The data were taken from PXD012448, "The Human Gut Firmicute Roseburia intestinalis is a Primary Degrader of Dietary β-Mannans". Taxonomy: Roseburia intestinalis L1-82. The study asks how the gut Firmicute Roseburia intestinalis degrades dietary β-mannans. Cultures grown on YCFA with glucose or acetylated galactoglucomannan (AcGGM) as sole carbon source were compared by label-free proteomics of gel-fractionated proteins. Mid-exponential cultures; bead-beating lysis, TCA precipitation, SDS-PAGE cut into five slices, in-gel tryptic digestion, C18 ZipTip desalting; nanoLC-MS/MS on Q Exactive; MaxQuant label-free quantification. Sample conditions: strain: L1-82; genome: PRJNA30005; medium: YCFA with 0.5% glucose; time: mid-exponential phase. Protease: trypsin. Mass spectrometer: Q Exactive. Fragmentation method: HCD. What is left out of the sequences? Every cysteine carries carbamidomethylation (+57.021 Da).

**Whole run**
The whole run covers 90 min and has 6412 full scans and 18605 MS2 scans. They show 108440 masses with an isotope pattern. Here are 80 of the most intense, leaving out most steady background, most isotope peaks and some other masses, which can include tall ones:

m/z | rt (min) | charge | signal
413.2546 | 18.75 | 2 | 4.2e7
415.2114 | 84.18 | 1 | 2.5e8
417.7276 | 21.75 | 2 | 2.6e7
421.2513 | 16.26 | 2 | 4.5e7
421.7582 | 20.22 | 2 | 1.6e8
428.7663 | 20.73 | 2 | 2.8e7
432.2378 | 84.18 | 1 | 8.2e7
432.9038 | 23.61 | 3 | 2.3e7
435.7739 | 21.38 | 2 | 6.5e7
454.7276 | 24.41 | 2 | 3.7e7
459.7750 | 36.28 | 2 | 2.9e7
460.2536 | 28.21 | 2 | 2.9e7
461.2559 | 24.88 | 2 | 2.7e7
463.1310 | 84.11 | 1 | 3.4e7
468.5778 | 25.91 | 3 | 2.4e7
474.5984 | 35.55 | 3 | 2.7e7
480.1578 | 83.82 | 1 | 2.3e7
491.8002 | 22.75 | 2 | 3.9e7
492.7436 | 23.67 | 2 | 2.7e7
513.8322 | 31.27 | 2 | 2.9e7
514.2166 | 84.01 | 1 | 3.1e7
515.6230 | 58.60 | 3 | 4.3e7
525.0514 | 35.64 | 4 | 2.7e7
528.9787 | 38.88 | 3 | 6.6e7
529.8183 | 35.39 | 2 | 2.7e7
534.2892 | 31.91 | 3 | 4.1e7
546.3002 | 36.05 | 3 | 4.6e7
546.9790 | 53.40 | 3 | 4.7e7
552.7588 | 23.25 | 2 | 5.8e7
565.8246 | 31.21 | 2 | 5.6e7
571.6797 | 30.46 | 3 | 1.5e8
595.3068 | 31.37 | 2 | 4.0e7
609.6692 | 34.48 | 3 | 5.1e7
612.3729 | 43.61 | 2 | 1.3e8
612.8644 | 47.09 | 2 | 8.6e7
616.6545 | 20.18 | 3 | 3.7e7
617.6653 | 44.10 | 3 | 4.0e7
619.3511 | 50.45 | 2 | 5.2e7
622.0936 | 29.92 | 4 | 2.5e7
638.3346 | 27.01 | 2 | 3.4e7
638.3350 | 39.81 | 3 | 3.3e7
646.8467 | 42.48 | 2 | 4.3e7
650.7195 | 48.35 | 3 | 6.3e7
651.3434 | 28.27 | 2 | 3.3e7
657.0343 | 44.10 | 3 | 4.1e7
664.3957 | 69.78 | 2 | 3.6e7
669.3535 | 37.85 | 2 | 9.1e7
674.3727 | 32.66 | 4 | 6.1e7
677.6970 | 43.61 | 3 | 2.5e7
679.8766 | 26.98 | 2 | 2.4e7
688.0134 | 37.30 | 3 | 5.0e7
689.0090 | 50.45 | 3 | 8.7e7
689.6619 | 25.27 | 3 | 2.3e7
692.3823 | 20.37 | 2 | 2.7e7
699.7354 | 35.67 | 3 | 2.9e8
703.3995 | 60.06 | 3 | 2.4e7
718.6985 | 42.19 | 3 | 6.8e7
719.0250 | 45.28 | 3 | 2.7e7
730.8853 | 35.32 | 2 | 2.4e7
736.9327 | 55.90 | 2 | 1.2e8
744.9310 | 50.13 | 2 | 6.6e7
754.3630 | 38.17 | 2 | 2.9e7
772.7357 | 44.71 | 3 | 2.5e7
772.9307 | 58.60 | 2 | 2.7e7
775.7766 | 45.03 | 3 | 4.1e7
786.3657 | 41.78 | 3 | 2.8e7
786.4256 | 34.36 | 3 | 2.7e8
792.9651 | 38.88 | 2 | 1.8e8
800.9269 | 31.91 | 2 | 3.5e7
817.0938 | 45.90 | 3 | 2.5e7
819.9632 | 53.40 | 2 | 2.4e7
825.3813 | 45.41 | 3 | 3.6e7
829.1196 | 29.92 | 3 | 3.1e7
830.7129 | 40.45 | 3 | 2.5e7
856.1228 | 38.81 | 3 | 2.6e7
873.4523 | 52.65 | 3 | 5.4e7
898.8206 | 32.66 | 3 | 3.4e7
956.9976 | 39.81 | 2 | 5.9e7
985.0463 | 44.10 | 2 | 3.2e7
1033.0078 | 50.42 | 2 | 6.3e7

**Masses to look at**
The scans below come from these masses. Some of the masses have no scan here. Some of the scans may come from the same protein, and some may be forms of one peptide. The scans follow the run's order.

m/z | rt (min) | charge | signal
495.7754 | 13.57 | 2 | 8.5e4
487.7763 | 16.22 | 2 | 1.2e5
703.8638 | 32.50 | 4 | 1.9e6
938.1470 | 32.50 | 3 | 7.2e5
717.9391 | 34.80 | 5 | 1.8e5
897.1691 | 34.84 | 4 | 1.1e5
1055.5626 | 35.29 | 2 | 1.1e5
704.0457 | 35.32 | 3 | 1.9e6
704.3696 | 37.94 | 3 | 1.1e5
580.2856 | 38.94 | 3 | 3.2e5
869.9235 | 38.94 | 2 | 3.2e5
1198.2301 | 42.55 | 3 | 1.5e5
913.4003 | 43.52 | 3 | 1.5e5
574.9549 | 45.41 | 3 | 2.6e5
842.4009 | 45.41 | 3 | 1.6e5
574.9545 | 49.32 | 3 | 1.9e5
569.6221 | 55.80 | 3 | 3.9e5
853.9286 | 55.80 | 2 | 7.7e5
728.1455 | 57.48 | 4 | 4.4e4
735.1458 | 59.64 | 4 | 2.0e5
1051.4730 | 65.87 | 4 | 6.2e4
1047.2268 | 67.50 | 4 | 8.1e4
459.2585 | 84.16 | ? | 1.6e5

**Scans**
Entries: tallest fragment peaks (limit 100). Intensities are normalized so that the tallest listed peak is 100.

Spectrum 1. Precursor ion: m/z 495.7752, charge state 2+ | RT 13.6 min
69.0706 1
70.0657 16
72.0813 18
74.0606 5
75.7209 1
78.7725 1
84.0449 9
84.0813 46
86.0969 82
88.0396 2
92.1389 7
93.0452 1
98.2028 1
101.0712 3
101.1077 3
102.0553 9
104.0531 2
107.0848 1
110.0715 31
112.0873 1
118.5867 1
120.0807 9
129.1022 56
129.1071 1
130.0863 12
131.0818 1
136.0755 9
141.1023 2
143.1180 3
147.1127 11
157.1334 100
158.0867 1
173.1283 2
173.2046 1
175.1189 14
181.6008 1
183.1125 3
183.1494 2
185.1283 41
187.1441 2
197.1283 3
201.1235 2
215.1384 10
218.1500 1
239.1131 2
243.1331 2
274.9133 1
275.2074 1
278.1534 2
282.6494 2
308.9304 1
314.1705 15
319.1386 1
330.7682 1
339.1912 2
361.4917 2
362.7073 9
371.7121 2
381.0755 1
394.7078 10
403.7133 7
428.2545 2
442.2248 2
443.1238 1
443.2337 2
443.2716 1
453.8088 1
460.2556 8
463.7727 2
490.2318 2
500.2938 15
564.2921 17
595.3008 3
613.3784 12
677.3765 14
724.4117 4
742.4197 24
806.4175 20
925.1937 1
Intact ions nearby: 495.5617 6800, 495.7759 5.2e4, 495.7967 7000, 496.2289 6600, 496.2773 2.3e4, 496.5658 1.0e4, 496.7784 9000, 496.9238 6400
Peaks accounted for: imm(E-18) 84.0449, imm(K-17) 84.0813, imm(L/I) 86.0969, imm(K) 101.1077, imm(E) 102.0553, imm(M) 104.0531, imm(R-17) 112.0873, a2 157.1334, y1 175.1189, b2 185.1283, int. IE-28 215.1384, int. IE 243.1331, y5^2 282.6494, b3 314.1705, y6^2 339.1912, y7-64^2 371.7121, y7-18^2 394.7078, y7^2 403.7133, y8-64^2 428.2545, y4-64 443.2716, y8^2 460.2556, parent-64^2 463.7727, y5-64 500.2938, y5 564.2921, y6-64 613.3784, y6 677.3765, y7-64 742.4197, y7 806.4175
Ranked matches:
  AIEIGM[Oxidation]GKR: strong
Source protein: Pyruvate:ferredoxin oxidoreductase (nifJ, C7GD83)

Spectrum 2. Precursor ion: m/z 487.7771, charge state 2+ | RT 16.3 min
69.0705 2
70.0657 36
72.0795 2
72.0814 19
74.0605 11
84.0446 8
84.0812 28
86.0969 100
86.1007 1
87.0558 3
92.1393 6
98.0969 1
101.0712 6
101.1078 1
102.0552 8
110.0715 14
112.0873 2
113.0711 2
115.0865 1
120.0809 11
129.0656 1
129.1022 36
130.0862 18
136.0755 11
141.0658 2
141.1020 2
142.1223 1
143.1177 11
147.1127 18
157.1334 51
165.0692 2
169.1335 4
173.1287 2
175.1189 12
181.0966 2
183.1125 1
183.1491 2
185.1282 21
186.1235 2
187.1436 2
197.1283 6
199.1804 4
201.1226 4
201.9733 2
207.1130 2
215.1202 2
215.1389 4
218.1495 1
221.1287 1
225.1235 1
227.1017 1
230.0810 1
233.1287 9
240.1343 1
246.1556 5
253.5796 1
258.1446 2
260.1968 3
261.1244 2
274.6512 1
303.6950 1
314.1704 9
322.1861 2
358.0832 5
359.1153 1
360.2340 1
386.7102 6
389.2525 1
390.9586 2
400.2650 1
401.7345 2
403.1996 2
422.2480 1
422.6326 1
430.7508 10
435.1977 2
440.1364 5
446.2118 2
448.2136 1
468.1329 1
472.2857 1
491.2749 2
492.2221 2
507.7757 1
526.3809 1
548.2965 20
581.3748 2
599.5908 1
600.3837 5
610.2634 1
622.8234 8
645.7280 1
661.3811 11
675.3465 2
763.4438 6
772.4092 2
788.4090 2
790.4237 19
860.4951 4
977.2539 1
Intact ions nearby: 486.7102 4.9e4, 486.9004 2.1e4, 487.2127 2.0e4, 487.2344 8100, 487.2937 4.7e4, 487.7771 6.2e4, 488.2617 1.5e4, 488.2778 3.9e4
Against scan 1, this peptide measures about 16.00 Da lighter. The peaks in common include that scan's b2, b3 and y1. Moved by the same mass, divided by the ion's charge: that scan's y5 to 548.2965, y5^2 to 274.6512, y6 to 661.3811, y7 to 790.4237.
Peaks accounted for: imm(E-18) 84.0446, imm(K-17) 84.0812, imm(L/I) 86.0969, imm(K) 101.1078, imm(E) 102.0552, imm(R-17) 112.0873, a2 157.1334, y1 175.1189, b2 185.1282, y5^2 274.6512, b3 314.1704, y3 360.2340, y7-18^2 386.7102, y4 491.2749, y5 548.2965, y6 661.3811, y7-18 772.4092, y7 790.4237
Ranked matches:
  AIEIGMGKR: very strong
Source protein: Pyruvate:ferredoxin oxidoreductase (nifJ, C7GD83)
Looks chimeric with: IPYSIKPR/2 at m/z 487.30, with y3 400.2650, y5 600.3837, y6 763.4438, y7 860.4951

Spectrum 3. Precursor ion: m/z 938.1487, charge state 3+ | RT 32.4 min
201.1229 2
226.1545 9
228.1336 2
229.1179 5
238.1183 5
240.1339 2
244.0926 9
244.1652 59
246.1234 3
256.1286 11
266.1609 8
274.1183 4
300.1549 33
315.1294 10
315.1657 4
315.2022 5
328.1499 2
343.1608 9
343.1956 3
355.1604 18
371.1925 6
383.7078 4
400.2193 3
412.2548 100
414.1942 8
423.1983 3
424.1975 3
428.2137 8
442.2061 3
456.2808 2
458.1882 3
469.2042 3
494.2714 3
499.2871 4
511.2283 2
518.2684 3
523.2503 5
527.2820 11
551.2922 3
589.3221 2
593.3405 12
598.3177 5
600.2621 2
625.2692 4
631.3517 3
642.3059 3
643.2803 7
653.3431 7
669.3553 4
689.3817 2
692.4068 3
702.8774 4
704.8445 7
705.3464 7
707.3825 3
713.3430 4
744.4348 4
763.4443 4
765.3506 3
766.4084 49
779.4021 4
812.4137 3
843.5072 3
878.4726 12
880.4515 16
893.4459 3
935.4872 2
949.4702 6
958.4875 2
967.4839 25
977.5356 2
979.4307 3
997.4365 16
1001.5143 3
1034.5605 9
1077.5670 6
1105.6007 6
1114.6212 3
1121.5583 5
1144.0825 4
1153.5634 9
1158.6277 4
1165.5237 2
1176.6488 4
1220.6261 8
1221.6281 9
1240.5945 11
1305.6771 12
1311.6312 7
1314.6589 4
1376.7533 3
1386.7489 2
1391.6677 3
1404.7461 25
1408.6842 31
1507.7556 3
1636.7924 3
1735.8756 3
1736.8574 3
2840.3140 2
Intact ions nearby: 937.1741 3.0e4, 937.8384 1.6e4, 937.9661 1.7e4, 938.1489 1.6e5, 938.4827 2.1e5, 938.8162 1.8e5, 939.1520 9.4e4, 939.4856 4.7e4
Peaks accounted for: int. ID-28 201.1229, y2-18 226.1545, int. AGV 228.1336, int. ID 229.1179, int. PAS-18 238.1183, int. PAA 240.1339, int. DAG 244.0926, y2 244.1652, int. SW-28 246.1234, int. PAS 256.1286, int. HK 266.1609, int. SW 274.1183, b3 300.1549, y3 315.2022, int. DAGV 343.1608, a4 343.1956, int. PAAD 355.1604, b4 371.1925, y8^2 383.7078, a5 400.2193, y4 412.2548, int. DAVH 423.1983, b5 428.2137, int. PASW 442.2061, int. KVEV 456.2808, int. HKVE 494.2714, a6 499.2871, int. PAADPA 523.2503, b6 527.2820, y6 598.3177, b7 642.3059, int. PASWSN 643.2803, b13^2 653.3431, y7 669.3553, b14^2 702.8774, y14^2 704.8445, y14^2 M+1 705.3464, b8 713.3430, y8 766.4084, b9 812.4137, y9 880.4515, b10 949.4702, b19-17^2 958.4875, y10 967.4839, b11 1077.5670, y11 1153.5634, b12-18 1158.6277, y24^2 1221.6281, y12 1240.5945, b13 1305.6771, y13 1311.6312, y26^2 1314.6589, a14 1376.7533, y14-17 1391.6677, b14 1404.7461, y14 1408.6842, y15 1507.7556, y16 1636.7924, y17 1735.8756
Ranked matches:
  AIDAGVDAVHKVEVPASWSNPAADPAPK: very strong
Source protein: Pyruvate:ferredoxin oxidoreductase (nifJ, C7GD83)

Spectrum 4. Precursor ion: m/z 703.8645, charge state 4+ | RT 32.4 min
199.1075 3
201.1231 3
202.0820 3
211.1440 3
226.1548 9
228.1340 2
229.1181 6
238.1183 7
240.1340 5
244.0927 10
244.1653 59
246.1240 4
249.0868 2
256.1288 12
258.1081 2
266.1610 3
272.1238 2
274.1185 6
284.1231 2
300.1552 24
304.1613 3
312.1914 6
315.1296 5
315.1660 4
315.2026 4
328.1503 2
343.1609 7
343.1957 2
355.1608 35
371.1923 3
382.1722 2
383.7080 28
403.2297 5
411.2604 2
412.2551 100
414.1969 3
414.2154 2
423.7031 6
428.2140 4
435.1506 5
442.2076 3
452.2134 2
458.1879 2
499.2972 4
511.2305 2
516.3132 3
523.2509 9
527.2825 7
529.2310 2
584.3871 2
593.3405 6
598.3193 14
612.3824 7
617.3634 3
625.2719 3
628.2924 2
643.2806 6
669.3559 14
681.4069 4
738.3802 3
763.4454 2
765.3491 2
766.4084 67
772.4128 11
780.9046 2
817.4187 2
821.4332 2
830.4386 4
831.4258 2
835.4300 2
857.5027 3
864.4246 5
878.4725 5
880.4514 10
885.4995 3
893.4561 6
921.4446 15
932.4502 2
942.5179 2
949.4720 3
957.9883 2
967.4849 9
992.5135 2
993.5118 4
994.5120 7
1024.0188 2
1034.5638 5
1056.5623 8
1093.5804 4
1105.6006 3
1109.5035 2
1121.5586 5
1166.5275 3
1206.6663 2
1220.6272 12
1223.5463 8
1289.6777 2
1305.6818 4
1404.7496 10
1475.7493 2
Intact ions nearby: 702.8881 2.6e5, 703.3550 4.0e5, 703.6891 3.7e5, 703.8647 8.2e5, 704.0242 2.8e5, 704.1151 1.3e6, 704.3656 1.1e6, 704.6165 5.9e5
Same neutral mass as scan 3, at another charge and at about the same time. Recurring here: scan 3's y3, y4, y6, y7, y8, y8^2, y9 and y10.
Peaks accounted for: int. ID-28 201.1231, int. SN 202.0820, y2-18 226.1548, int. AGV 228.1340, int. ID 229.1181, int. PAS-18 238.1183, int. PAA 240.1340, int. DAG 244.0927, y2 244.1653, int. SW-28 246.1240, int. PAS 256.1288, int. AAD 258.1081, int. HK 266.1610, int. GVD 272.1238, int. SW 274.1185, int. ADP 284.1231, b3 300.1552, y3 315.2026, int. DAGV 343.1609, a4 343.1957, int. PAAD 355.1608, b4 371.1923, y8^2 383.7080, y4 412.2551, b5 428.2140, int. PASW 442.2076, int. PAADP 452.2134, int. PAADPA 523.2509, b6 527.2825, y6 598.3193, int. PASWSN 643.2806, y7 669.3559, y8 766.4084, b17-18^2 821.4332, b17^2 830.4386, y9 880.4514, b10 949.4720, b19-18^2 957.9883, y10 967.4849, b20^2 1024.0188, b13 1305.6818, b14 1404.7496
Ranked matches:
  AIDAGVDAVHKVEVPASWSNPAADPAPK: very strong
Source protein: Pyruvate:ferredoxin oxidoreductase (nifJ, C7GD83)
Looks chimeric with: RGLATLCIGGGMGCSTIVER/3 at m/z 703.35, with y2 304.1613, y3 403.2297, b5 499.2972, y4 516.3132, b6 612.3824, y5 617.3634, b7 772.4128, y7 864.4246, b8 885.4995, y8 921.4446, b9 942.5179, b11 1056.5623, y10 1109.5035, y11 1166.5275, y12 1223.5463

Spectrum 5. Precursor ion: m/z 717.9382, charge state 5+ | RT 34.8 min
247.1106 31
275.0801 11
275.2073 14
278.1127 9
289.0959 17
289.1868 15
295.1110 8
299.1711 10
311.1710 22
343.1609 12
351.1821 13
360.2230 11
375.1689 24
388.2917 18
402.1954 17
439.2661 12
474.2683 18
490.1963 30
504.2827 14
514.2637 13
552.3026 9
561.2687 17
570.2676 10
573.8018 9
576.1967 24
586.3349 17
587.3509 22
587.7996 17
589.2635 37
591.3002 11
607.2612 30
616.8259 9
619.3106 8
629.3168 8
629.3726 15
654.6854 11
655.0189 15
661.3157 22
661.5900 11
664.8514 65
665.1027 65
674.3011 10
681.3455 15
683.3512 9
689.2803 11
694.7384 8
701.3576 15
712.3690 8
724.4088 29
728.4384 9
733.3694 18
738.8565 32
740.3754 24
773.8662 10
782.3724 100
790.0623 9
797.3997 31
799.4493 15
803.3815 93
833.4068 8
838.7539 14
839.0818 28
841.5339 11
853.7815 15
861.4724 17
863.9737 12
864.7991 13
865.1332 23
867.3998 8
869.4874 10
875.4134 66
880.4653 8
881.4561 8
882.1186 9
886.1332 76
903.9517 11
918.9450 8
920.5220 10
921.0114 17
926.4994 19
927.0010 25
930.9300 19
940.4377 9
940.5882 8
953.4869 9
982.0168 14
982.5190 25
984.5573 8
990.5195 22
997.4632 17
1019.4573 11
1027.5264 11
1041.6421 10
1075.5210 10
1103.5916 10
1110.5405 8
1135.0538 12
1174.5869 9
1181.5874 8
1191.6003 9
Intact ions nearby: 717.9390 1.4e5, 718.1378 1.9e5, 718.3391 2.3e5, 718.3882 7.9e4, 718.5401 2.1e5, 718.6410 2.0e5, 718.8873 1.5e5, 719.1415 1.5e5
Peaks accounted for: b2 247.1106, y3 289.1868, int. LNA 299.1711, b3-64 311.1710, int. VQD 343.1609, y4 360.2230, b3 375.1689, y5 474.2683, b4 490.1963, b10^2 514.2637, y10^2 552.3026, a5 561.2687, y6 587.3509, b11^2 587.7996, b5 589.2635, y11^2 616.8259, b12^2 661.3157, y12^2 681.3455, y7 724.4088, y13^2 738.8565, y14-17^2 773.8662, y14^2 782.3724, y8 861.4724, y15^2 875.4134, y16-17^2 930.9300, y9 990.5195, y17^2 1019.4573, b10 1027.5264, y10 1103.5916, b11 1174.5869
Ranked matches:
  M[Oxidation]VQDVKPGGVFM[Oxidation]INCQWSDEELEHHLNAAAK: very strong
Source protein: Pyruvate:ferredoxin oxidoreductase (nifJ, C7GD83)

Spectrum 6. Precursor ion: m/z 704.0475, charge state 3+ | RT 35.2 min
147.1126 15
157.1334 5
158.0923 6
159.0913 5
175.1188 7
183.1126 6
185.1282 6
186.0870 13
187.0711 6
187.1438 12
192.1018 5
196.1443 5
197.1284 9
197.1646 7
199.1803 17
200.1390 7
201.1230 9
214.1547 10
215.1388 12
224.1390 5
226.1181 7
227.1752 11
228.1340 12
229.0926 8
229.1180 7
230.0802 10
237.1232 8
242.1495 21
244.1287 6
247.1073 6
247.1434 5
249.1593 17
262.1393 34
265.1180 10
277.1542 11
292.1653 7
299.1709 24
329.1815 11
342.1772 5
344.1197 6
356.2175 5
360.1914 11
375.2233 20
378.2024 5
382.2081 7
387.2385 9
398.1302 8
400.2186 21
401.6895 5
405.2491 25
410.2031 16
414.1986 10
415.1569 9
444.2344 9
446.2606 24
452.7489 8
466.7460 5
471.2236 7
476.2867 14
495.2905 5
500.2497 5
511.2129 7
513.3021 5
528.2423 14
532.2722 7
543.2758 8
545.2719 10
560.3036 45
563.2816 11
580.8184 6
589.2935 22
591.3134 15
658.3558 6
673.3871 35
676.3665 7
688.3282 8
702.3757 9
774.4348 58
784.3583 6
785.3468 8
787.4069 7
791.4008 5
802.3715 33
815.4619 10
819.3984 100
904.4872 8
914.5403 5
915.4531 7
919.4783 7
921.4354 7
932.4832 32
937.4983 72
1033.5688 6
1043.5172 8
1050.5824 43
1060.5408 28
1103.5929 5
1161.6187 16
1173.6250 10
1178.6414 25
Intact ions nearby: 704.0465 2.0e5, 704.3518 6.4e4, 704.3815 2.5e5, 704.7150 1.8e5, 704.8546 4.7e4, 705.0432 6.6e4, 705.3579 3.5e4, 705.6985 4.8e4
Peaks accounted for: y1 147.1126, int. IA-28 157.1334, int. NA-28 158.0923, int. IA 185.1282, int. NA 186.0870, int. AD 187.0711, int. TI-28 187.1438, int. TI-18 197.1284, int. NI-28 200.1390, int. ID-28 201.1230, int. IQ-28 214.1547, int. TI 215.1388, int. NI 228.1340, int. NN 229.0926, int. ID 229.1180, int. YT-28 237.1232, int. IQ 242.1495, y2-18 244.1287, int. YT-18 247.1073, int. YI-28 249.1593, y2 262.1393, int. YT 265.1180, int. YI 277.1542, b2 292.1653, int. INA 299.1709, int. TIN 329.1815, int. NNI 342.1772, int. DNN 344.1197, int. LYT-18 360.1914, y3 375.2233, int. LYT 378.2024, b3-18 387.2385, int. TINA 400.2186, b7-17^2 401.6895, b3 405.2491, b7^2 410.2031, int. IADN 414.1986, int. ADNN 415.1569, y4 446.2606, b8^2 466.7460, b4 476.2867, y5-17 543.2758, y5 560.3036, y10-18^2 580.8184, b5 591.3134, y6 673.3871, b6-17 688.3282, y7 774.4348, a7 791.4008, b7-17 802.3715, b7 819.3984, a8 904.4872, b8-17 915.4531, b8 932.4832, y8 937.4983, b9-17 1043.5172, y9 1050.5824, b9 1060.5408, y10-17 1161.6187, b10 1173.6250, y10 1178.6414
Ranked matches:
  KYIADNNIQLYTINAIDK: very strong
Source protein: Pyruvate:ferredoxin oxidoreductase (nifJ, C7GD83)

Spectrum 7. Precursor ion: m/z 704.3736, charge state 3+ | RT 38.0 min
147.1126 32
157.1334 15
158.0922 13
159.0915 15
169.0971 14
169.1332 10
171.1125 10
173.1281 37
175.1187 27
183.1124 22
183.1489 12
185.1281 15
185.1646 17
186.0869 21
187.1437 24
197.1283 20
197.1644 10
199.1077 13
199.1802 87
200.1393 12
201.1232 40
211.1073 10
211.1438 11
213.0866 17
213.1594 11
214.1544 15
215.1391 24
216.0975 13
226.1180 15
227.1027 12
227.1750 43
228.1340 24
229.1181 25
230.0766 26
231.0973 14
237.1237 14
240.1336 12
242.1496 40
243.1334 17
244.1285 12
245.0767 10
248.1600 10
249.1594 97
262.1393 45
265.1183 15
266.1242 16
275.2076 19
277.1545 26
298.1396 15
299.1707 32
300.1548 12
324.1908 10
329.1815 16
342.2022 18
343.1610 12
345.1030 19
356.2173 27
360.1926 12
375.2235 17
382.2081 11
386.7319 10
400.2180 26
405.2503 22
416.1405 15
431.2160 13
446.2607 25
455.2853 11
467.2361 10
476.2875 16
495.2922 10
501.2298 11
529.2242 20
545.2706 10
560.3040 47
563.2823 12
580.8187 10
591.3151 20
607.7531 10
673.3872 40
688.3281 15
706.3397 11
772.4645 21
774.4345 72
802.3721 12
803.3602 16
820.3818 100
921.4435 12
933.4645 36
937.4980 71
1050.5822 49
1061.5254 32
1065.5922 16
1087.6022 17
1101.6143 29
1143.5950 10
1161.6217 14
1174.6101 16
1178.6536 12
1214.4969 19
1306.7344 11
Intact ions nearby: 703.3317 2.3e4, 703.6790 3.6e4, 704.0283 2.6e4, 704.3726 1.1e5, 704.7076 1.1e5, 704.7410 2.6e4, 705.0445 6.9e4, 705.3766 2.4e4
Against scan 6, the neutral mass is about 0.98 Da heavier. Recurring here: scan 6's y2, y3, y4, y5, y6, y7, y8 and y9. Shifted by that mass, divided by the ion's charge: scan 6's b7 to 820.3818, b8 to 933.4645, b8^2 to 467.2361, b9 to 1061.5254, b10 to 1174.6101.
Peaks accounted for: y1 147.1126, y2-18 244.1285, y2 262.1393, int. INA 299.1707, int. IAD 300.1548, int. TIN 329.1815, int. N[Deamidated]NI 343.1610, int. DN[Deamidated]N 345.1030, y3 375.2235, int. TINA 400.2180, b3 405.2503, int. ADN[Deamidated]N 416.1405, y4 446.2607, b8^2 467.2361, b4 476.2875, y5 560.3040, y10-18^2 580.8187, b5 591.3151, y6 673.3872, b6-18 688.3281, b6 706.3397, y7 774.4345, b7-18 802.3721, b7-17 803.3602, b7 820.3818, b8 933.4645, y8 937.4980, y9 1050.5822, b9 1061.5254, y10-17 1161.6217, b10 1174.6101
Ranked matches:
  KYIADN[Deamidated]NIQLYTINAIDK: strong
  KYIADNN[Deamidated]IQLYTINAIDK: very weak
Source protein: Pyruvate:ferredoxin oxidoreductase (nifJ, C7GD83)

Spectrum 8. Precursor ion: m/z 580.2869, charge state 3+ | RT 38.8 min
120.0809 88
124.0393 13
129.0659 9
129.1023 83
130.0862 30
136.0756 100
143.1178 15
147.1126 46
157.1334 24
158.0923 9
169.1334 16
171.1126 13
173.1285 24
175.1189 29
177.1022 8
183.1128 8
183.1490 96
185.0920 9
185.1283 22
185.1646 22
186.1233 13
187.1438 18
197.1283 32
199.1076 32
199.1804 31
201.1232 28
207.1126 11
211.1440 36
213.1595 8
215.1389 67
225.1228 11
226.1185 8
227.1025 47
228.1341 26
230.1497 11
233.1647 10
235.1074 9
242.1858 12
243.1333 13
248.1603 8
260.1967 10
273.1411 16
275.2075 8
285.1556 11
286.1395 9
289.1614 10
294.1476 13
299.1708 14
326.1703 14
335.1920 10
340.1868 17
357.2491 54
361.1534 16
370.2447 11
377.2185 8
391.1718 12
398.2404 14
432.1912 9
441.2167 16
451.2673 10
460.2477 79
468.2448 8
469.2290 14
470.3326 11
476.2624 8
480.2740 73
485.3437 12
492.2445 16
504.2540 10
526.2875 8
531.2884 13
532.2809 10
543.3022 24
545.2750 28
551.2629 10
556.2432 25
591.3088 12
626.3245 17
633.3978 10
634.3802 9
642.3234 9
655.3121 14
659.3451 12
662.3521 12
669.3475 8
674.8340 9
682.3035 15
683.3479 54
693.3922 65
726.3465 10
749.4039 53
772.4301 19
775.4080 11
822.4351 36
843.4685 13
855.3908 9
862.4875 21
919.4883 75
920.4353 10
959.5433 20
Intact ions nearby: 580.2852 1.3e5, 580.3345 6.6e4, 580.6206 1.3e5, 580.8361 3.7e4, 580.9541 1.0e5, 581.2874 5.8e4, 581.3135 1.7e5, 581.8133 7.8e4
Peaks accounted for: imm(F) 120.0809, y1-18 129.1023, y1-17 130.0862, y1 147.1126, a2 157.1334, b2 185.1283, y2-64 230.1497, y2 294.1476, b3 299.1708, a4 370.2447, y3-64 377.2185, b4 398.2404, y3 441.2167, y4-64 492.2445, b5 545.2750, y4 556.2432, y5-64 591.3088, b6 642.3234, y5 655.3121, y6-64 662.3521, y6 726.3465, y7 855.3908, y8-64 920.4353
Ranked matches:
  LANVM[Oxidation]PIEEAVDFM[Oxidation]K: very strong
Source protein: Pyruvate:ferredoxin oxidoreductase (nifJ, C7GD83)
Looks chimeric with: RPDRDAQLVAENIALQLENR/4 at m/z 581.07, with y1 175.1189, y2 289.1614, y4 531.2884, y5 659.3451, y6 772.4301, y7 843.4685

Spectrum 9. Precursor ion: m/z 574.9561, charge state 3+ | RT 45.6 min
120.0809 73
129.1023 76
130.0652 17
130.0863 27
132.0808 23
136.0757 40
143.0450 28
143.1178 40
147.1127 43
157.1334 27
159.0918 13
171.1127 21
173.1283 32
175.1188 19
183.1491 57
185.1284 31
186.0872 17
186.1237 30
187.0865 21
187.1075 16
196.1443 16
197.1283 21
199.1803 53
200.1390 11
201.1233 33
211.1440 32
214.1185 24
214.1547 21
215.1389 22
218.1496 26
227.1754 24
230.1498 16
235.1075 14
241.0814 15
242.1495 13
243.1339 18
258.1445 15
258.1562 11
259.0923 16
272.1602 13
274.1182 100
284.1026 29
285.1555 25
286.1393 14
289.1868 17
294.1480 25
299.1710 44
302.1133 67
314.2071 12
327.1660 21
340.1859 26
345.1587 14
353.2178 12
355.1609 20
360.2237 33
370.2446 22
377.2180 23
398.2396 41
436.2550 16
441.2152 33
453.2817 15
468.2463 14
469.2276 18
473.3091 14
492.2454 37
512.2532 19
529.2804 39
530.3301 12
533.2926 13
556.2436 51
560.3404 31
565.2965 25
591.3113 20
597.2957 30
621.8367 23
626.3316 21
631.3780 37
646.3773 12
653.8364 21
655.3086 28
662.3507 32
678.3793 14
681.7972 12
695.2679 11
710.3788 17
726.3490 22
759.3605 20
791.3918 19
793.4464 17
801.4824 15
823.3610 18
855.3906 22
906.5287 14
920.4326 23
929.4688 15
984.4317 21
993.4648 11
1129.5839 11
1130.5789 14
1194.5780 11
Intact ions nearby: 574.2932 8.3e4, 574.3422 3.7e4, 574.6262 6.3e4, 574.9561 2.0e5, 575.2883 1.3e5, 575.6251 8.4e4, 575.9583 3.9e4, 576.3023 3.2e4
Against scan 8, this peptide measures about 15.99 Da lighter. Shared peaks include scan 8's b4, y1, y2, y3, y4, y5, y6 and y7. Shifted by that mass: scan 8's b5 to 529.2804, b6 to 626.3316.
Peaks accounted for: imm(F) 120.0809, y1-18 129.1023, y1-17 130.0863, y1 147.1127, a2 157.1334, b2 185.1284, y2-64 230.1498, int. ANV 285.1555, int. AVD 286.1393, y2 294.1480, b3 299.1710, int. PIE 340.1859, int. NVM 345.1587, y6-17^2 355.1609, a4 370.2446, y3-64 377.2180, b4 398.2396, y3 441.2152, int. PIEE 469.2276, y4-64 492.2454, b5-17 512.2532, b5 529.2804, y4 556.2436, y5-64 591.3113, b6 626.3316, y5 655.3086, y6-64 662.3507, y6 726.3490, y7-64 791.3918, y7 855.3906, y8-64 920.4326, y8 984.4317, y10-64 1130.5789, y10 1194.5780
Ranked matches:
  LANVMPIEEAVDFM[Oxidation]K: very strong
Source protein: Pyruvate:ferredoxin oxidoreductase (nifJ, C7GD83)

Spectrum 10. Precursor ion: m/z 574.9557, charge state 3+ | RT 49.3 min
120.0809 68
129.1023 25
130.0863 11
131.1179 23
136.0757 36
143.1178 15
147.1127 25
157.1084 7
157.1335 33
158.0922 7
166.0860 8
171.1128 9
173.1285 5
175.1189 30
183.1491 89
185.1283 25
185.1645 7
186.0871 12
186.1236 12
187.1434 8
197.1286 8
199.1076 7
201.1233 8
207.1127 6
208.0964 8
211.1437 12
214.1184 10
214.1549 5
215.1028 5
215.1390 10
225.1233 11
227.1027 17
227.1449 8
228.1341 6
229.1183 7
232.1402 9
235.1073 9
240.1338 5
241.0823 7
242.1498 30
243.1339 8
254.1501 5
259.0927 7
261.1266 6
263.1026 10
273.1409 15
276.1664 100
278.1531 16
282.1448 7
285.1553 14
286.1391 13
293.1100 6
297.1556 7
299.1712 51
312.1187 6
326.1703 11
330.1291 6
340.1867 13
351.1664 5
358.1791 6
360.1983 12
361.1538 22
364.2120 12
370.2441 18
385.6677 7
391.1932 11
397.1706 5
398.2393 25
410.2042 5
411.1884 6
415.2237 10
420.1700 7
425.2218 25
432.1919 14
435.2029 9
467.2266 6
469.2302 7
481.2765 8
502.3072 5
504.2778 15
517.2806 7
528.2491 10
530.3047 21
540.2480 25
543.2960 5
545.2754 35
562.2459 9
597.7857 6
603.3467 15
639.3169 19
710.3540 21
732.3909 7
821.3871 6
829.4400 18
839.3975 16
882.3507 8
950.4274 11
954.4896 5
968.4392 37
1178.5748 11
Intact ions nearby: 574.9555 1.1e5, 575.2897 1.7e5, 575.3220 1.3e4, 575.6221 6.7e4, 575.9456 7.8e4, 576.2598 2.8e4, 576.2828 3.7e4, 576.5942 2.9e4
Same precursor as scan 9, but 4 min later. A modification may sit on another residue here, which would move the fragments between the two sites. The peaks in common include that scan's b2, b3, b4 and y1.
Peaks accounted for: imm(F) 120.0809, y1-18 129.1023, y1-17 130.0863, y1 147.1127, a2 157.1335, b2 185.1283, y2-17 261.1266, y2 278.1531, b3-17 282.1448, int. ANV 285.1553, int. AVD 286.1391, b3 299.1712, int. EEA-18 312.1187, int. EEA 330.1291, int. PIE 340.1867, int. M[Oxidation]PI 358.1791, int. NVM[Oxidation] 361.1538, a4 370.2441, b4 398.2393, y3 425.2218, int. ANVM[Oxidation] 432.1919, int. PIEE 469.2302, b5-64 481.2765, a5 517.2806, b5-17 528.2491, y4 540.2480, b5 545.2754, y5 639.3169, y6 710.3540, y7-18 821.3871, y7 839.3975, y8-18 950.4274, y8 968.4392, y10 1178.5748
Ranked matches:
  LANVM[Oxidation]PIEEAVDFMK: very strong
Source protein: Pyruvate:ferredoxin oxidoreductase (nifJ, C7GD83)

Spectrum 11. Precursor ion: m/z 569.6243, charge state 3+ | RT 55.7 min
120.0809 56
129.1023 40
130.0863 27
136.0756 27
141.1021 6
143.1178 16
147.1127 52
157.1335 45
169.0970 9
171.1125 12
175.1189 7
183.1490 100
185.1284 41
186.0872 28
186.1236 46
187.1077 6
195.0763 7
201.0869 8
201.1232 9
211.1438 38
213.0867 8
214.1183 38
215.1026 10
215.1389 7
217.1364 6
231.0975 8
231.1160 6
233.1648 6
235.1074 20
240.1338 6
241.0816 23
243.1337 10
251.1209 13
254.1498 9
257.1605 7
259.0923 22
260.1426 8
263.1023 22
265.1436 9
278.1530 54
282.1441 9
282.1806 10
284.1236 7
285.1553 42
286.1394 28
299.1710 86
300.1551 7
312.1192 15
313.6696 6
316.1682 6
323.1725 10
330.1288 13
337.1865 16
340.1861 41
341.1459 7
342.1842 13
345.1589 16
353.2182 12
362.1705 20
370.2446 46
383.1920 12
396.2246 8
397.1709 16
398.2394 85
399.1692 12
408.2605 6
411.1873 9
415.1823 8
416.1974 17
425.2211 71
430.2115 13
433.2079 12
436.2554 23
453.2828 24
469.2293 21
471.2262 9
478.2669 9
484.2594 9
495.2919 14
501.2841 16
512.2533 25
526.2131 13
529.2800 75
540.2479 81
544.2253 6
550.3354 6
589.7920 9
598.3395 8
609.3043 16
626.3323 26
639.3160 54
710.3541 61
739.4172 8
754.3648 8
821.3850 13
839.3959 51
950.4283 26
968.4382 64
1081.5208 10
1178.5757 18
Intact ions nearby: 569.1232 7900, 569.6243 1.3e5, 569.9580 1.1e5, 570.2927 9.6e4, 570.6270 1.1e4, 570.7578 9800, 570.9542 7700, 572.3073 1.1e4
Against scan 10, the neutral mass is about 15.99 Da lighter. The peaks in common include scan 10's y2, y3, y4, y5, y6, y7, y8 and y10. Moved by the same mass: scan 10's b5 to 529.2800.
Peaks accounted for: imm(F) 120.0809, y1-18 129.1023, y1-17 130.0863, int. AV-28 143.1178, y1 147.1127, a2 157.1335, int. AV 171.1125, int. PI-28 183.1490, b2 185.1284, int. AN 186.0872, int. NV-28 186.1236, int. VD-28 187.1077, int. EA 201.0869, int. PI 211.1438, int. NV 214.1183, int. VD 215.1026, int. IE-28 215.1389, int. EE-28 231.0975, int. VM 231.1160, int. DF-28 235.1074, int. EE-18 241.0816, int. IE 243.1337, int. EE 259.0923, y2-18 260.1426, int. DF 263.1023, y2 278.1530, b3-17 282.1441, int. ANV 285.1553, int. AVD 286.1394, b3 299.1710, int. EAV 300.1551, int. EEA-18 312.1192, int. EEA 330.1288, int. PIE 340.1861, int. MPI 342.1842, int. NVM 345.1589, int. VDF 362.1705, a4 370.2446, b4 398.2394, int. EAVD 415.1823, int. ANVM 416.1974, y3 425.2211, int. AVDF 433.2079, int. PIEE 469.2293, int. MPIE 471.2262, a5 501.2841, b5-17 512.2533, b5 529.2800, y4 540.2479, y10^2 589.7920, a6 598.3395, b6-17 609.3043, b6 626.3323, y5 639.3160, y6 710.3541, b7 739.4172, y7-18 821.3850, y7 839.3959, y8-18 950.4283, y8 968.4382, y9 1081.5208, y10 1178.5757
Ranked matches:
  LANVMPIEEAVDFMK: very strong
Source protein: Pyruvate:ferredoxin oxidoreductase (nifJ, C7GD83)

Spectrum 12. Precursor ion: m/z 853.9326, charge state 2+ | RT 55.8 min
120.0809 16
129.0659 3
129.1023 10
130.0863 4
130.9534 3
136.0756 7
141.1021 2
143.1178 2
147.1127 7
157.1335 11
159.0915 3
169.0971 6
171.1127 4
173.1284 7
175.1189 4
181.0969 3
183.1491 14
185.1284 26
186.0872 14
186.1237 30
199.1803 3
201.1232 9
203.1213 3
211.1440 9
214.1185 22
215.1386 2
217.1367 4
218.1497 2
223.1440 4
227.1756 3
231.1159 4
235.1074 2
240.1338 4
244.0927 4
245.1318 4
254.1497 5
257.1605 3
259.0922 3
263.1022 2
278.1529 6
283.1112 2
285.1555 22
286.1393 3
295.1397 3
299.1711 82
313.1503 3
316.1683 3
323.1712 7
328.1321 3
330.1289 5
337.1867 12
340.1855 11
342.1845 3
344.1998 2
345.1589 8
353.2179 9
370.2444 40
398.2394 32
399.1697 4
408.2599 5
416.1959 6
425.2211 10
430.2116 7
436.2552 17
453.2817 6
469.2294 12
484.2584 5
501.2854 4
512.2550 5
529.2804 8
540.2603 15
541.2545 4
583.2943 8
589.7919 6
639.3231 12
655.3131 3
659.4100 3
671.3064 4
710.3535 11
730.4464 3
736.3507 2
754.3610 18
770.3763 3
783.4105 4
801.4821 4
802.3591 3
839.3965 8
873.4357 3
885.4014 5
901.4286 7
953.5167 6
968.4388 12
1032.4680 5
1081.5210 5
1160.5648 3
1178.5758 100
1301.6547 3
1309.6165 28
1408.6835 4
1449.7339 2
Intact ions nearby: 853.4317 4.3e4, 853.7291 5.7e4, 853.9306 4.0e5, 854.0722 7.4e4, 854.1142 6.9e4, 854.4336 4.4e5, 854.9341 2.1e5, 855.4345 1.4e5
The same neutral mass as scan 11, in a different charge state and at about the same time. Recurring here: scan 11's y3, y5, y6, y7, y8, y9, y10 and y10^2.
Peaks accounted for: imm(F) 120.0809, y1-18 129.1023, y1-17 130.0863, int. AV-28 143.1178, y1 147.1127, a2 157.1335, int. AV 171.1127, int. PI-28 183.1491, b2 185.1284, int. AN 186.0872, int. NV-28 186.1237, int. VM-28 203.1213, int. PI 211.1440, int. NV 214.1185, int. VM 231.1159, int. DF-28 235.1074, int. EE 259.0922, int. DF 263.1022, y2 278.1529, int. ANV 285.1555, int. AVD 286.1393, b3 299.1711, int. EEA 330.1289, int. PIE 340.1855, int. MPI 342.1845, int. NVM 345.1589, a4 370.2444, b4 398.2394, int. ANVM 416.1959, y3 425.2211, int. PIEE 469.2294, a5 501.2854, b5-17 512.2550, b5 529.2804, y10^2 589.7919, y5 639.3231, y11^2 655.3131, y6 710.3535, y7 839.3965, y8 968.4388, y9 1081.5210, y10-18 1160.5648, y10 1178.5758, y11 1309.6165, y12 1408.6835
Ranked matches:
  LANVMPIEEAVDFMK: very strong
Source protein: Pyruvate:ferredoxin oxidoreductase (nifJ, C7GD83)

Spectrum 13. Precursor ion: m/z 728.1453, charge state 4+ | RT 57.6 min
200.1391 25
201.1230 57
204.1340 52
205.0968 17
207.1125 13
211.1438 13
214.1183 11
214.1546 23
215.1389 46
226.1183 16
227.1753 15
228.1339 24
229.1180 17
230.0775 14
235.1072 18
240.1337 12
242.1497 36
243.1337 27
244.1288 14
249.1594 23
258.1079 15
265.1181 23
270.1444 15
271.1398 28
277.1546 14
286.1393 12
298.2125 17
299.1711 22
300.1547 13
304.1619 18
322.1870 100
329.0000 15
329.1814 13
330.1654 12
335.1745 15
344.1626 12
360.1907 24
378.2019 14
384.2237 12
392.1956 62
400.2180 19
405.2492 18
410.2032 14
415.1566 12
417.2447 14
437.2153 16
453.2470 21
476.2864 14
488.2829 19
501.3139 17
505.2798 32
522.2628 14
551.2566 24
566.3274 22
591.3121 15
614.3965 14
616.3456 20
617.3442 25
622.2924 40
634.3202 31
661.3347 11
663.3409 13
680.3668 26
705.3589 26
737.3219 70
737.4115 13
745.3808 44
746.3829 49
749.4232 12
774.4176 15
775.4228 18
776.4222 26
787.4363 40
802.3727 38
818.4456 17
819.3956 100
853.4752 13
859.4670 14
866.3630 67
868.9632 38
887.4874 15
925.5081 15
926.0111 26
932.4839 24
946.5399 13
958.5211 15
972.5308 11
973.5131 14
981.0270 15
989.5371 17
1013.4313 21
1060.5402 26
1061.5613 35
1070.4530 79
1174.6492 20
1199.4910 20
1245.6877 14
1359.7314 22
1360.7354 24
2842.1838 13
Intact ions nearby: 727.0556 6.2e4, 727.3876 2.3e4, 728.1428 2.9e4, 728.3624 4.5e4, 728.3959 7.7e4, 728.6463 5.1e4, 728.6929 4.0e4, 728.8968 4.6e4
Against scan 6, this peptide measures about 799.43 Da heavier. Shared peaks include scan 6's b3, b4, b5, b7, b7^2, b8 and b9. Shifted by that mass: scan 6's y1 to 946.5399 (y9 here), y2 to 1061.5613 (y10 here), y3 to 1174.6492 (y11 here), y4 to 1245.6877 (y12 here), y5 to 1359.7314 (y13 here).
Peaks accounted for: y2 204.1340, int. INA 299.1711, int. IAD 300.1547, int. TIN 329.1814, y3 335.1745, int. LYT-18 360.1907, int. LYT 378.2019, y4 392.1956, int. TINA 400.2180, b3 405.2492, b7^2 410.2032, int. ADNN 415.1566, b4 476.2864, y5 505.2798, b9-17^2 522.2628, b5 591.3121, y17^3 617.3442, y6 634.3202, y13^2 680.3668, b6 705.3589, y15^2 787.4363, b7-17 802.3727, y8 818.4456, b7 819.3956, y16^2 868.9632, y17^2 925.5081, y17^2 M+1 926.0111, b8 932.4839, y9 946.5399, b17-18^2 973.5131, y18-17^2 981.0270, y18^2 989.5371, b9 1060.5402, y10 1061.5613, y11 1174.6492, y12 1245.6877, y13 1359.7314, y13 M+1 1360.7354
Ranked matches:
  KYIADNNIQLYTINAIDKAIEIGMGK: very strong
Source protein: Pyruvate:ferredoxin oxidoreductase (nifJ, C7GD83)
Looks chimeric with: VGNLSLSISLEGFEDANDFR/3 at m/z 728.36, with b3 271.1398, y2 322.1870, b4 384.2237, y3 437.2153, y4 551.2566, y5 622.2924, y6 737.3219, y7 866.3630, y8 1013.4313, y9 1070.4530, y10 1199.4910

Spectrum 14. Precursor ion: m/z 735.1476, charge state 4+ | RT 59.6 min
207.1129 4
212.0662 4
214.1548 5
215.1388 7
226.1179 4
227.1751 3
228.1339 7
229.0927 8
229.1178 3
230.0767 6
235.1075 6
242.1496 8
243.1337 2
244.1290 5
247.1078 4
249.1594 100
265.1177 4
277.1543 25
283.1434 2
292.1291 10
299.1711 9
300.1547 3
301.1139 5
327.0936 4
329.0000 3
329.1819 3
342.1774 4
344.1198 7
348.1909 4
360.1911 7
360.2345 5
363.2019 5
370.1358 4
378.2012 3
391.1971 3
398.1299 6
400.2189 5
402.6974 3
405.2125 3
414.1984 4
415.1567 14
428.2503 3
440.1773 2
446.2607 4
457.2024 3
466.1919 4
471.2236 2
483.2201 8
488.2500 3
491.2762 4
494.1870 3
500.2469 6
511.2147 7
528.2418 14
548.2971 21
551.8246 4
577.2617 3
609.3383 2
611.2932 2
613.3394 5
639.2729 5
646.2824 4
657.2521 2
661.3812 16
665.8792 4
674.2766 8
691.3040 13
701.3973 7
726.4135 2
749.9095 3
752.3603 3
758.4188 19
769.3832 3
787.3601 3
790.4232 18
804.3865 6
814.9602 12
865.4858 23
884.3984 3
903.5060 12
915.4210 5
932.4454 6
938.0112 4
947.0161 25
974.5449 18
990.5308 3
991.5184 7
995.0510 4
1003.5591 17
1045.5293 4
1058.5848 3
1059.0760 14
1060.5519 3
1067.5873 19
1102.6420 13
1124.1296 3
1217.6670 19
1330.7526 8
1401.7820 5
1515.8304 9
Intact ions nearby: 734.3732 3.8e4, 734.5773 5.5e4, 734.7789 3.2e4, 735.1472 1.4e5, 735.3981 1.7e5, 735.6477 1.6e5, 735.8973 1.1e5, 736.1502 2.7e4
Relative to scan 2, this peptide measures about 1963.02 Da heavier. Recurring here: that scan's y3, y4, y5, y6 and y7.
Peaks accounted for: int. IQ-28 214.1548, int. TI 215.1388, int. NI 228.1339, int. NN 229.0927, int. ID 229.1178, int. DN 230.0767, int. IQ 242.1496, int. IE 243.1337, int. DK 244.1290, int. YT-18 247.1078, a2 249.1594, int. YT 265.1177, b2 277.1543, int. INA 299.1711, int. IAD 300.1547, int. ADN 301.1139, int. TIN 329.1819, int. NNI 342.1774, int. DNN 344.1198, b3 348.1909, int. LYT-18 360.1911, y3 360.2345, int. LYT 378.2012, int. TINA 400.2189, int. QLY 405.2125, int. IADN 414.1984, int. ADNN 415.1567, int. AIDK 428.2503, int. DNNI 457.2024, y4 491.2762, y5 548.2971, y10^2 551.8246, b5 577.2617, y11^2 609.3383, y6 661.3812, y12^2 665.8792, b6-17 674.2766, b6 691.3040, y13^2 701.3973, y14-17^2 749.9095, y14^2 758.4188, b7-17 787.3601, y7 790.4232, b7 804.3865, y15^2 814.9602, y16^2 865.4858, y8 903.5060, b8-17 915.4210, b8 932.4454, y17-18^2 938.0112, y17^2 947.0161, y9 974.5449, y18-17^2 995.0510, y18^2 1003.5591, b9 1045.5293, y19-18^2 1058.5848, y19-17^2 1059.0760, y19^2 1067.5873, y10 1102.6420, y20^2 1124.1296, y11 1217.6670, y12 1330.7526, y13 1401.7820, y14 1515.8304
Ranked matches:
  YIADNNIQLYTINAIDKAIEIGMGKR: very strong
Source protein: Pyruvate:ferredoxin oxidoreductase (nifJ, C7GD83)

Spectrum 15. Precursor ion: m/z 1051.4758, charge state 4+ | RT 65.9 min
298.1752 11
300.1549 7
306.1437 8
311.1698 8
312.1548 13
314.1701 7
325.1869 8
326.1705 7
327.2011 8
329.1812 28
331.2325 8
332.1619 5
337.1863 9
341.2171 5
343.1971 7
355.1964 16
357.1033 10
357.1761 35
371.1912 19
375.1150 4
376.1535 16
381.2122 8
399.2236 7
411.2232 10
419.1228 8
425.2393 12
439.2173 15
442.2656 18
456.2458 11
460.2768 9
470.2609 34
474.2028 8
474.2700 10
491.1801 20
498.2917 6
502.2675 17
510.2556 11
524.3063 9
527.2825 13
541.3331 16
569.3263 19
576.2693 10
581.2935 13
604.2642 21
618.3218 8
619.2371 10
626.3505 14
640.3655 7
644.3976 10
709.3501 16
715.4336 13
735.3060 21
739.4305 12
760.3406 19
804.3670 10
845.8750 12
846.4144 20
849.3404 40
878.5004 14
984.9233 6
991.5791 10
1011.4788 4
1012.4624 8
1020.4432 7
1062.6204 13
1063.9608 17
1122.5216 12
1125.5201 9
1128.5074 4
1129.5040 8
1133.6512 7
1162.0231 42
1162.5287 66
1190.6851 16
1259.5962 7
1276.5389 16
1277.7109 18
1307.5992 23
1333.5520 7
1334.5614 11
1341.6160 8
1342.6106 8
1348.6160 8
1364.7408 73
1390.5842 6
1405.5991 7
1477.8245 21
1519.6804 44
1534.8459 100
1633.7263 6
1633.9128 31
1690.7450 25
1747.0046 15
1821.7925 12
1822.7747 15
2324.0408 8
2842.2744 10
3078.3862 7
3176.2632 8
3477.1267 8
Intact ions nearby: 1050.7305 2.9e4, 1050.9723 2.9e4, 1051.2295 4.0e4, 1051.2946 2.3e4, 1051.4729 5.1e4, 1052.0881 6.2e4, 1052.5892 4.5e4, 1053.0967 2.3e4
Peaks accounted for: int. PIS 298.1752, int. SAF 306.1437, b3-64 312.1548, int. NPI 325.1869, int. SLM 332.1619, int. PVSA 355.1964, int. DGDS 375.1150, b3 376.1535, int. MDGD 419.1228, y3 439.2173, int. DLMN 474.2028, b4 491.1801, int. PVSAF 502.2675, y4 510.2556, a5 576.2693, y5 581.2935, b5 604.2642, y7 709.3501, b6 735.3060, y14^2 760.3406, y16^2 845.8750, y8 846.4144, b7 849.3404, y18^2 984.9233, y19^2 1020.4432, y20^2 1063.9608, y10 1122.5216, b10-18 1128.5074, b10-17 1129.5040, y22^2 1162.0231, y22^2 M+1 1162.5287, b11 1259.5962, y12 1307.5992, y14 1519.6804, y15 1633.7263, y16 1690.7450, y17 1821.7925, b29 3078.3862
Ranked matches:
  M[Oxidation]VEDLMNPISLMDGDSLPVSAFMGNPDGQFEHGAAAYEK via the M+3 peak: very strong
Source protein: Pyruvate:ferredoxin oxidoreductase (nifJ, C7GD83)

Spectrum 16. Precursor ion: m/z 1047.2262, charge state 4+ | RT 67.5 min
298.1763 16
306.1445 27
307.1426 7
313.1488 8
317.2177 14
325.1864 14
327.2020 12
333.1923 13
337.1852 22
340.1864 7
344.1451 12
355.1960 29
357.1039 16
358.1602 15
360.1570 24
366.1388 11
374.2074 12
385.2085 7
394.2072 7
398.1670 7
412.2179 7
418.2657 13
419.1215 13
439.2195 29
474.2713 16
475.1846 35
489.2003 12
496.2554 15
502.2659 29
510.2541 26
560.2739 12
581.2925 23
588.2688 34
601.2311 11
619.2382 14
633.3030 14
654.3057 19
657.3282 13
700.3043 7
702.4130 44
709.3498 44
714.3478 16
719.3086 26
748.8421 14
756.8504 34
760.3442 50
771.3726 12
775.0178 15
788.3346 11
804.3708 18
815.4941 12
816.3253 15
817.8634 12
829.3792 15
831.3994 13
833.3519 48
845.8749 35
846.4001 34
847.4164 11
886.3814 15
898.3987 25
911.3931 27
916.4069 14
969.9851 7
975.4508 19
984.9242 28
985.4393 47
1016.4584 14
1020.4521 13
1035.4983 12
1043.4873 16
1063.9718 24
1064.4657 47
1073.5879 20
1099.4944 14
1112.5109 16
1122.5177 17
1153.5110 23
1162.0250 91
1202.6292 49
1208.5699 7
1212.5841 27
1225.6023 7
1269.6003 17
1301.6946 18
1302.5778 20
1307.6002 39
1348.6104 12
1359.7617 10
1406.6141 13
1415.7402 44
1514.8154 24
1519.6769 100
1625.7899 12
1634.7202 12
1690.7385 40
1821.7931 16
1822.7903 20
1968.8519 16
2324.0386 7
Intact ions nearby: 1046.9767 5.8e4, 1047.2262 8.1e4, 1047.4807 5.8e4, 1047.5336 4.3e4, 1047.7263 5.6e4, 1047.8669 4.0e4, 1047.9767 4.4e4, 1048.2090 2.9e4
Peaks accounted for: int. PIS 298.1763, int. SAF 306.1445, int. NPI 325.1864, int. VED 344.1451, int. PVSA 355.1960, int. EDL 358.1602, b3 360.1570, int. PDGQ 398.1670, int. NPIS 412.2179, int. MDGD 419.1215, y3 439.2195, b4 475.1846, int. EDLM 489.2003, int. PVSAF 502.2659, y4 510.2541, a5 560.2739, y5 581.2925, b5 588.2688, int. PVSAFM 633.3030, y12^2 654.3057, int. PISLMD 657.3282, y7 709.3498, b6 719.3086, y14^2 760.3442, y22^3 775.0178, b7-17 816.3253, y8-17 829.3792, b7 833.3519, y16^2 845.8749, y17^2 911.3931, y9 975.4508, y18^2 984.9242, y19^2 1020.4521, b9 1043.4873, y20^2 1063.9718, y20^2 M+1 1064.4657, b10-18 1112.5109, y10 1122.5177, y22-17^2 1153.5110, y22^2 1162.0250, b11-18 1225.6023, y12 1307.6002, y14 1519.6769, y16 1690.7385, y17 1821.7931, y17 M+1 1822.7903, y18 1968.8519
Ranked matches:
  MVEDLMNPISLMDGDSLPVSAFMGNPDGQFEHGAAAYEK via the M+2 peak: very strong
Source protein: Pyruvate:ferredoxin oxidoreductase (nifJ, C7GD83)

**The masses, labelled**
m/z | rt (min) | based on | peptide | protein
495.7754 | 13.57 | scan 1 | AIEIGM[Oxidation]GKR | nifJ
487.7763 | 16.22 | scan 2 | AIEIGMGKR | nifJ
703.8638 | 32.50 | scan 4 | AIDAGVDAVHKVEVPASWSNPAADPAPK | nifJ
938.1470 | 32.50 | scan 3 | AIDAGVDAVHKVEVPASWSNPAADPAPK | nifJ
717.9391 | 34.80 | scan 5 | M[Oxidation]VQDVKPGGVFM[Oxidation]INCQWSDEELEHHLNAAAK | nifJ
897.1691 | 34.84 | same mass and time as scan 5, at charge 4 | M[Oxidation]VQDVKPGGVFM[Oxidation]INCQWSDEELEHHLNAAAK | nifJ
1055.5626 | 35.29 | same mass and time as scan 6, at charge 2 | KYIADNNIQLYTINAIDK | nifJ
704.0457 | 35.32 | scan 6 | KYIADNNIQLYTINAIDK | nifJ
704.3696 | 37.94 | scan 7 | KYIADN[Deamidated]NIQLYTINAIDK (site uncertain) | nifJ
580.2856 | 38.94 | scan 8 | LANVM[Oxidation]PIEEAVDFM[Oxidation]K | nifJ
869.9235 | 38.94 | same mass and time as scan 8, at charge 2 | LANVM[Oxidation]PIEEAVDFM[Oxidation]K | nifJ
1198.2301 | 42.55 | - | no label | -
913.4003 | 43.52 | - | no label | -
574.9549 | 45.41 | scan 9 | LANVMPIEEAVDFM[Oxidation]K | nifJ
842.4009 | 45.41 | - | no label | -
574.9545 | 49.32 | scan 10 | LANVM[Oxidation]PIEEAVDFMK | nifJ
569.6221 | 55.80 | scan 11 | LANVMPIEEAVDFMK | nifJ
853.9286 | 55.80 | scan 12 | LANVMPIEEAVDFMK | nifJ
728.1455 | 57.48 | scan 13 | KYIADNNIQLYTINAIDKAIEIGMGK | nifJ
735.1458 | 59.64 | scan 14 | YIADNNIQLYTINAIDKAIEIGMGKR | nifJ
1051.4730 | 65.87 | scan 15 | M[Oxidation]VEDLMNPISLMDGDSLPVSAFMGNPDGQFEHGAAAYEK via the M+3 peak | nifJ
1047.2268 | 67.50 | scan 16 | MVEDLMNPISLMDGDSLPVSAFMGNPDGQFEHGAAAYEK via the M+2 peak | nifJ
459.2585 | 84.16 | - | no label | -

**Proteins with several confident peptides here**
- Scans 1, 2, 3, 4, 5, 6, 7, 8, 9, 10, 11, 12, 13, 14, 15 and 16: 8 peptides of Pyruvate:ferredoxin oxidoreductase (nifJ, C7GD83). These scans cover residues 502-559, 571-585, 606-633 and 644-682 of its 1181 residues.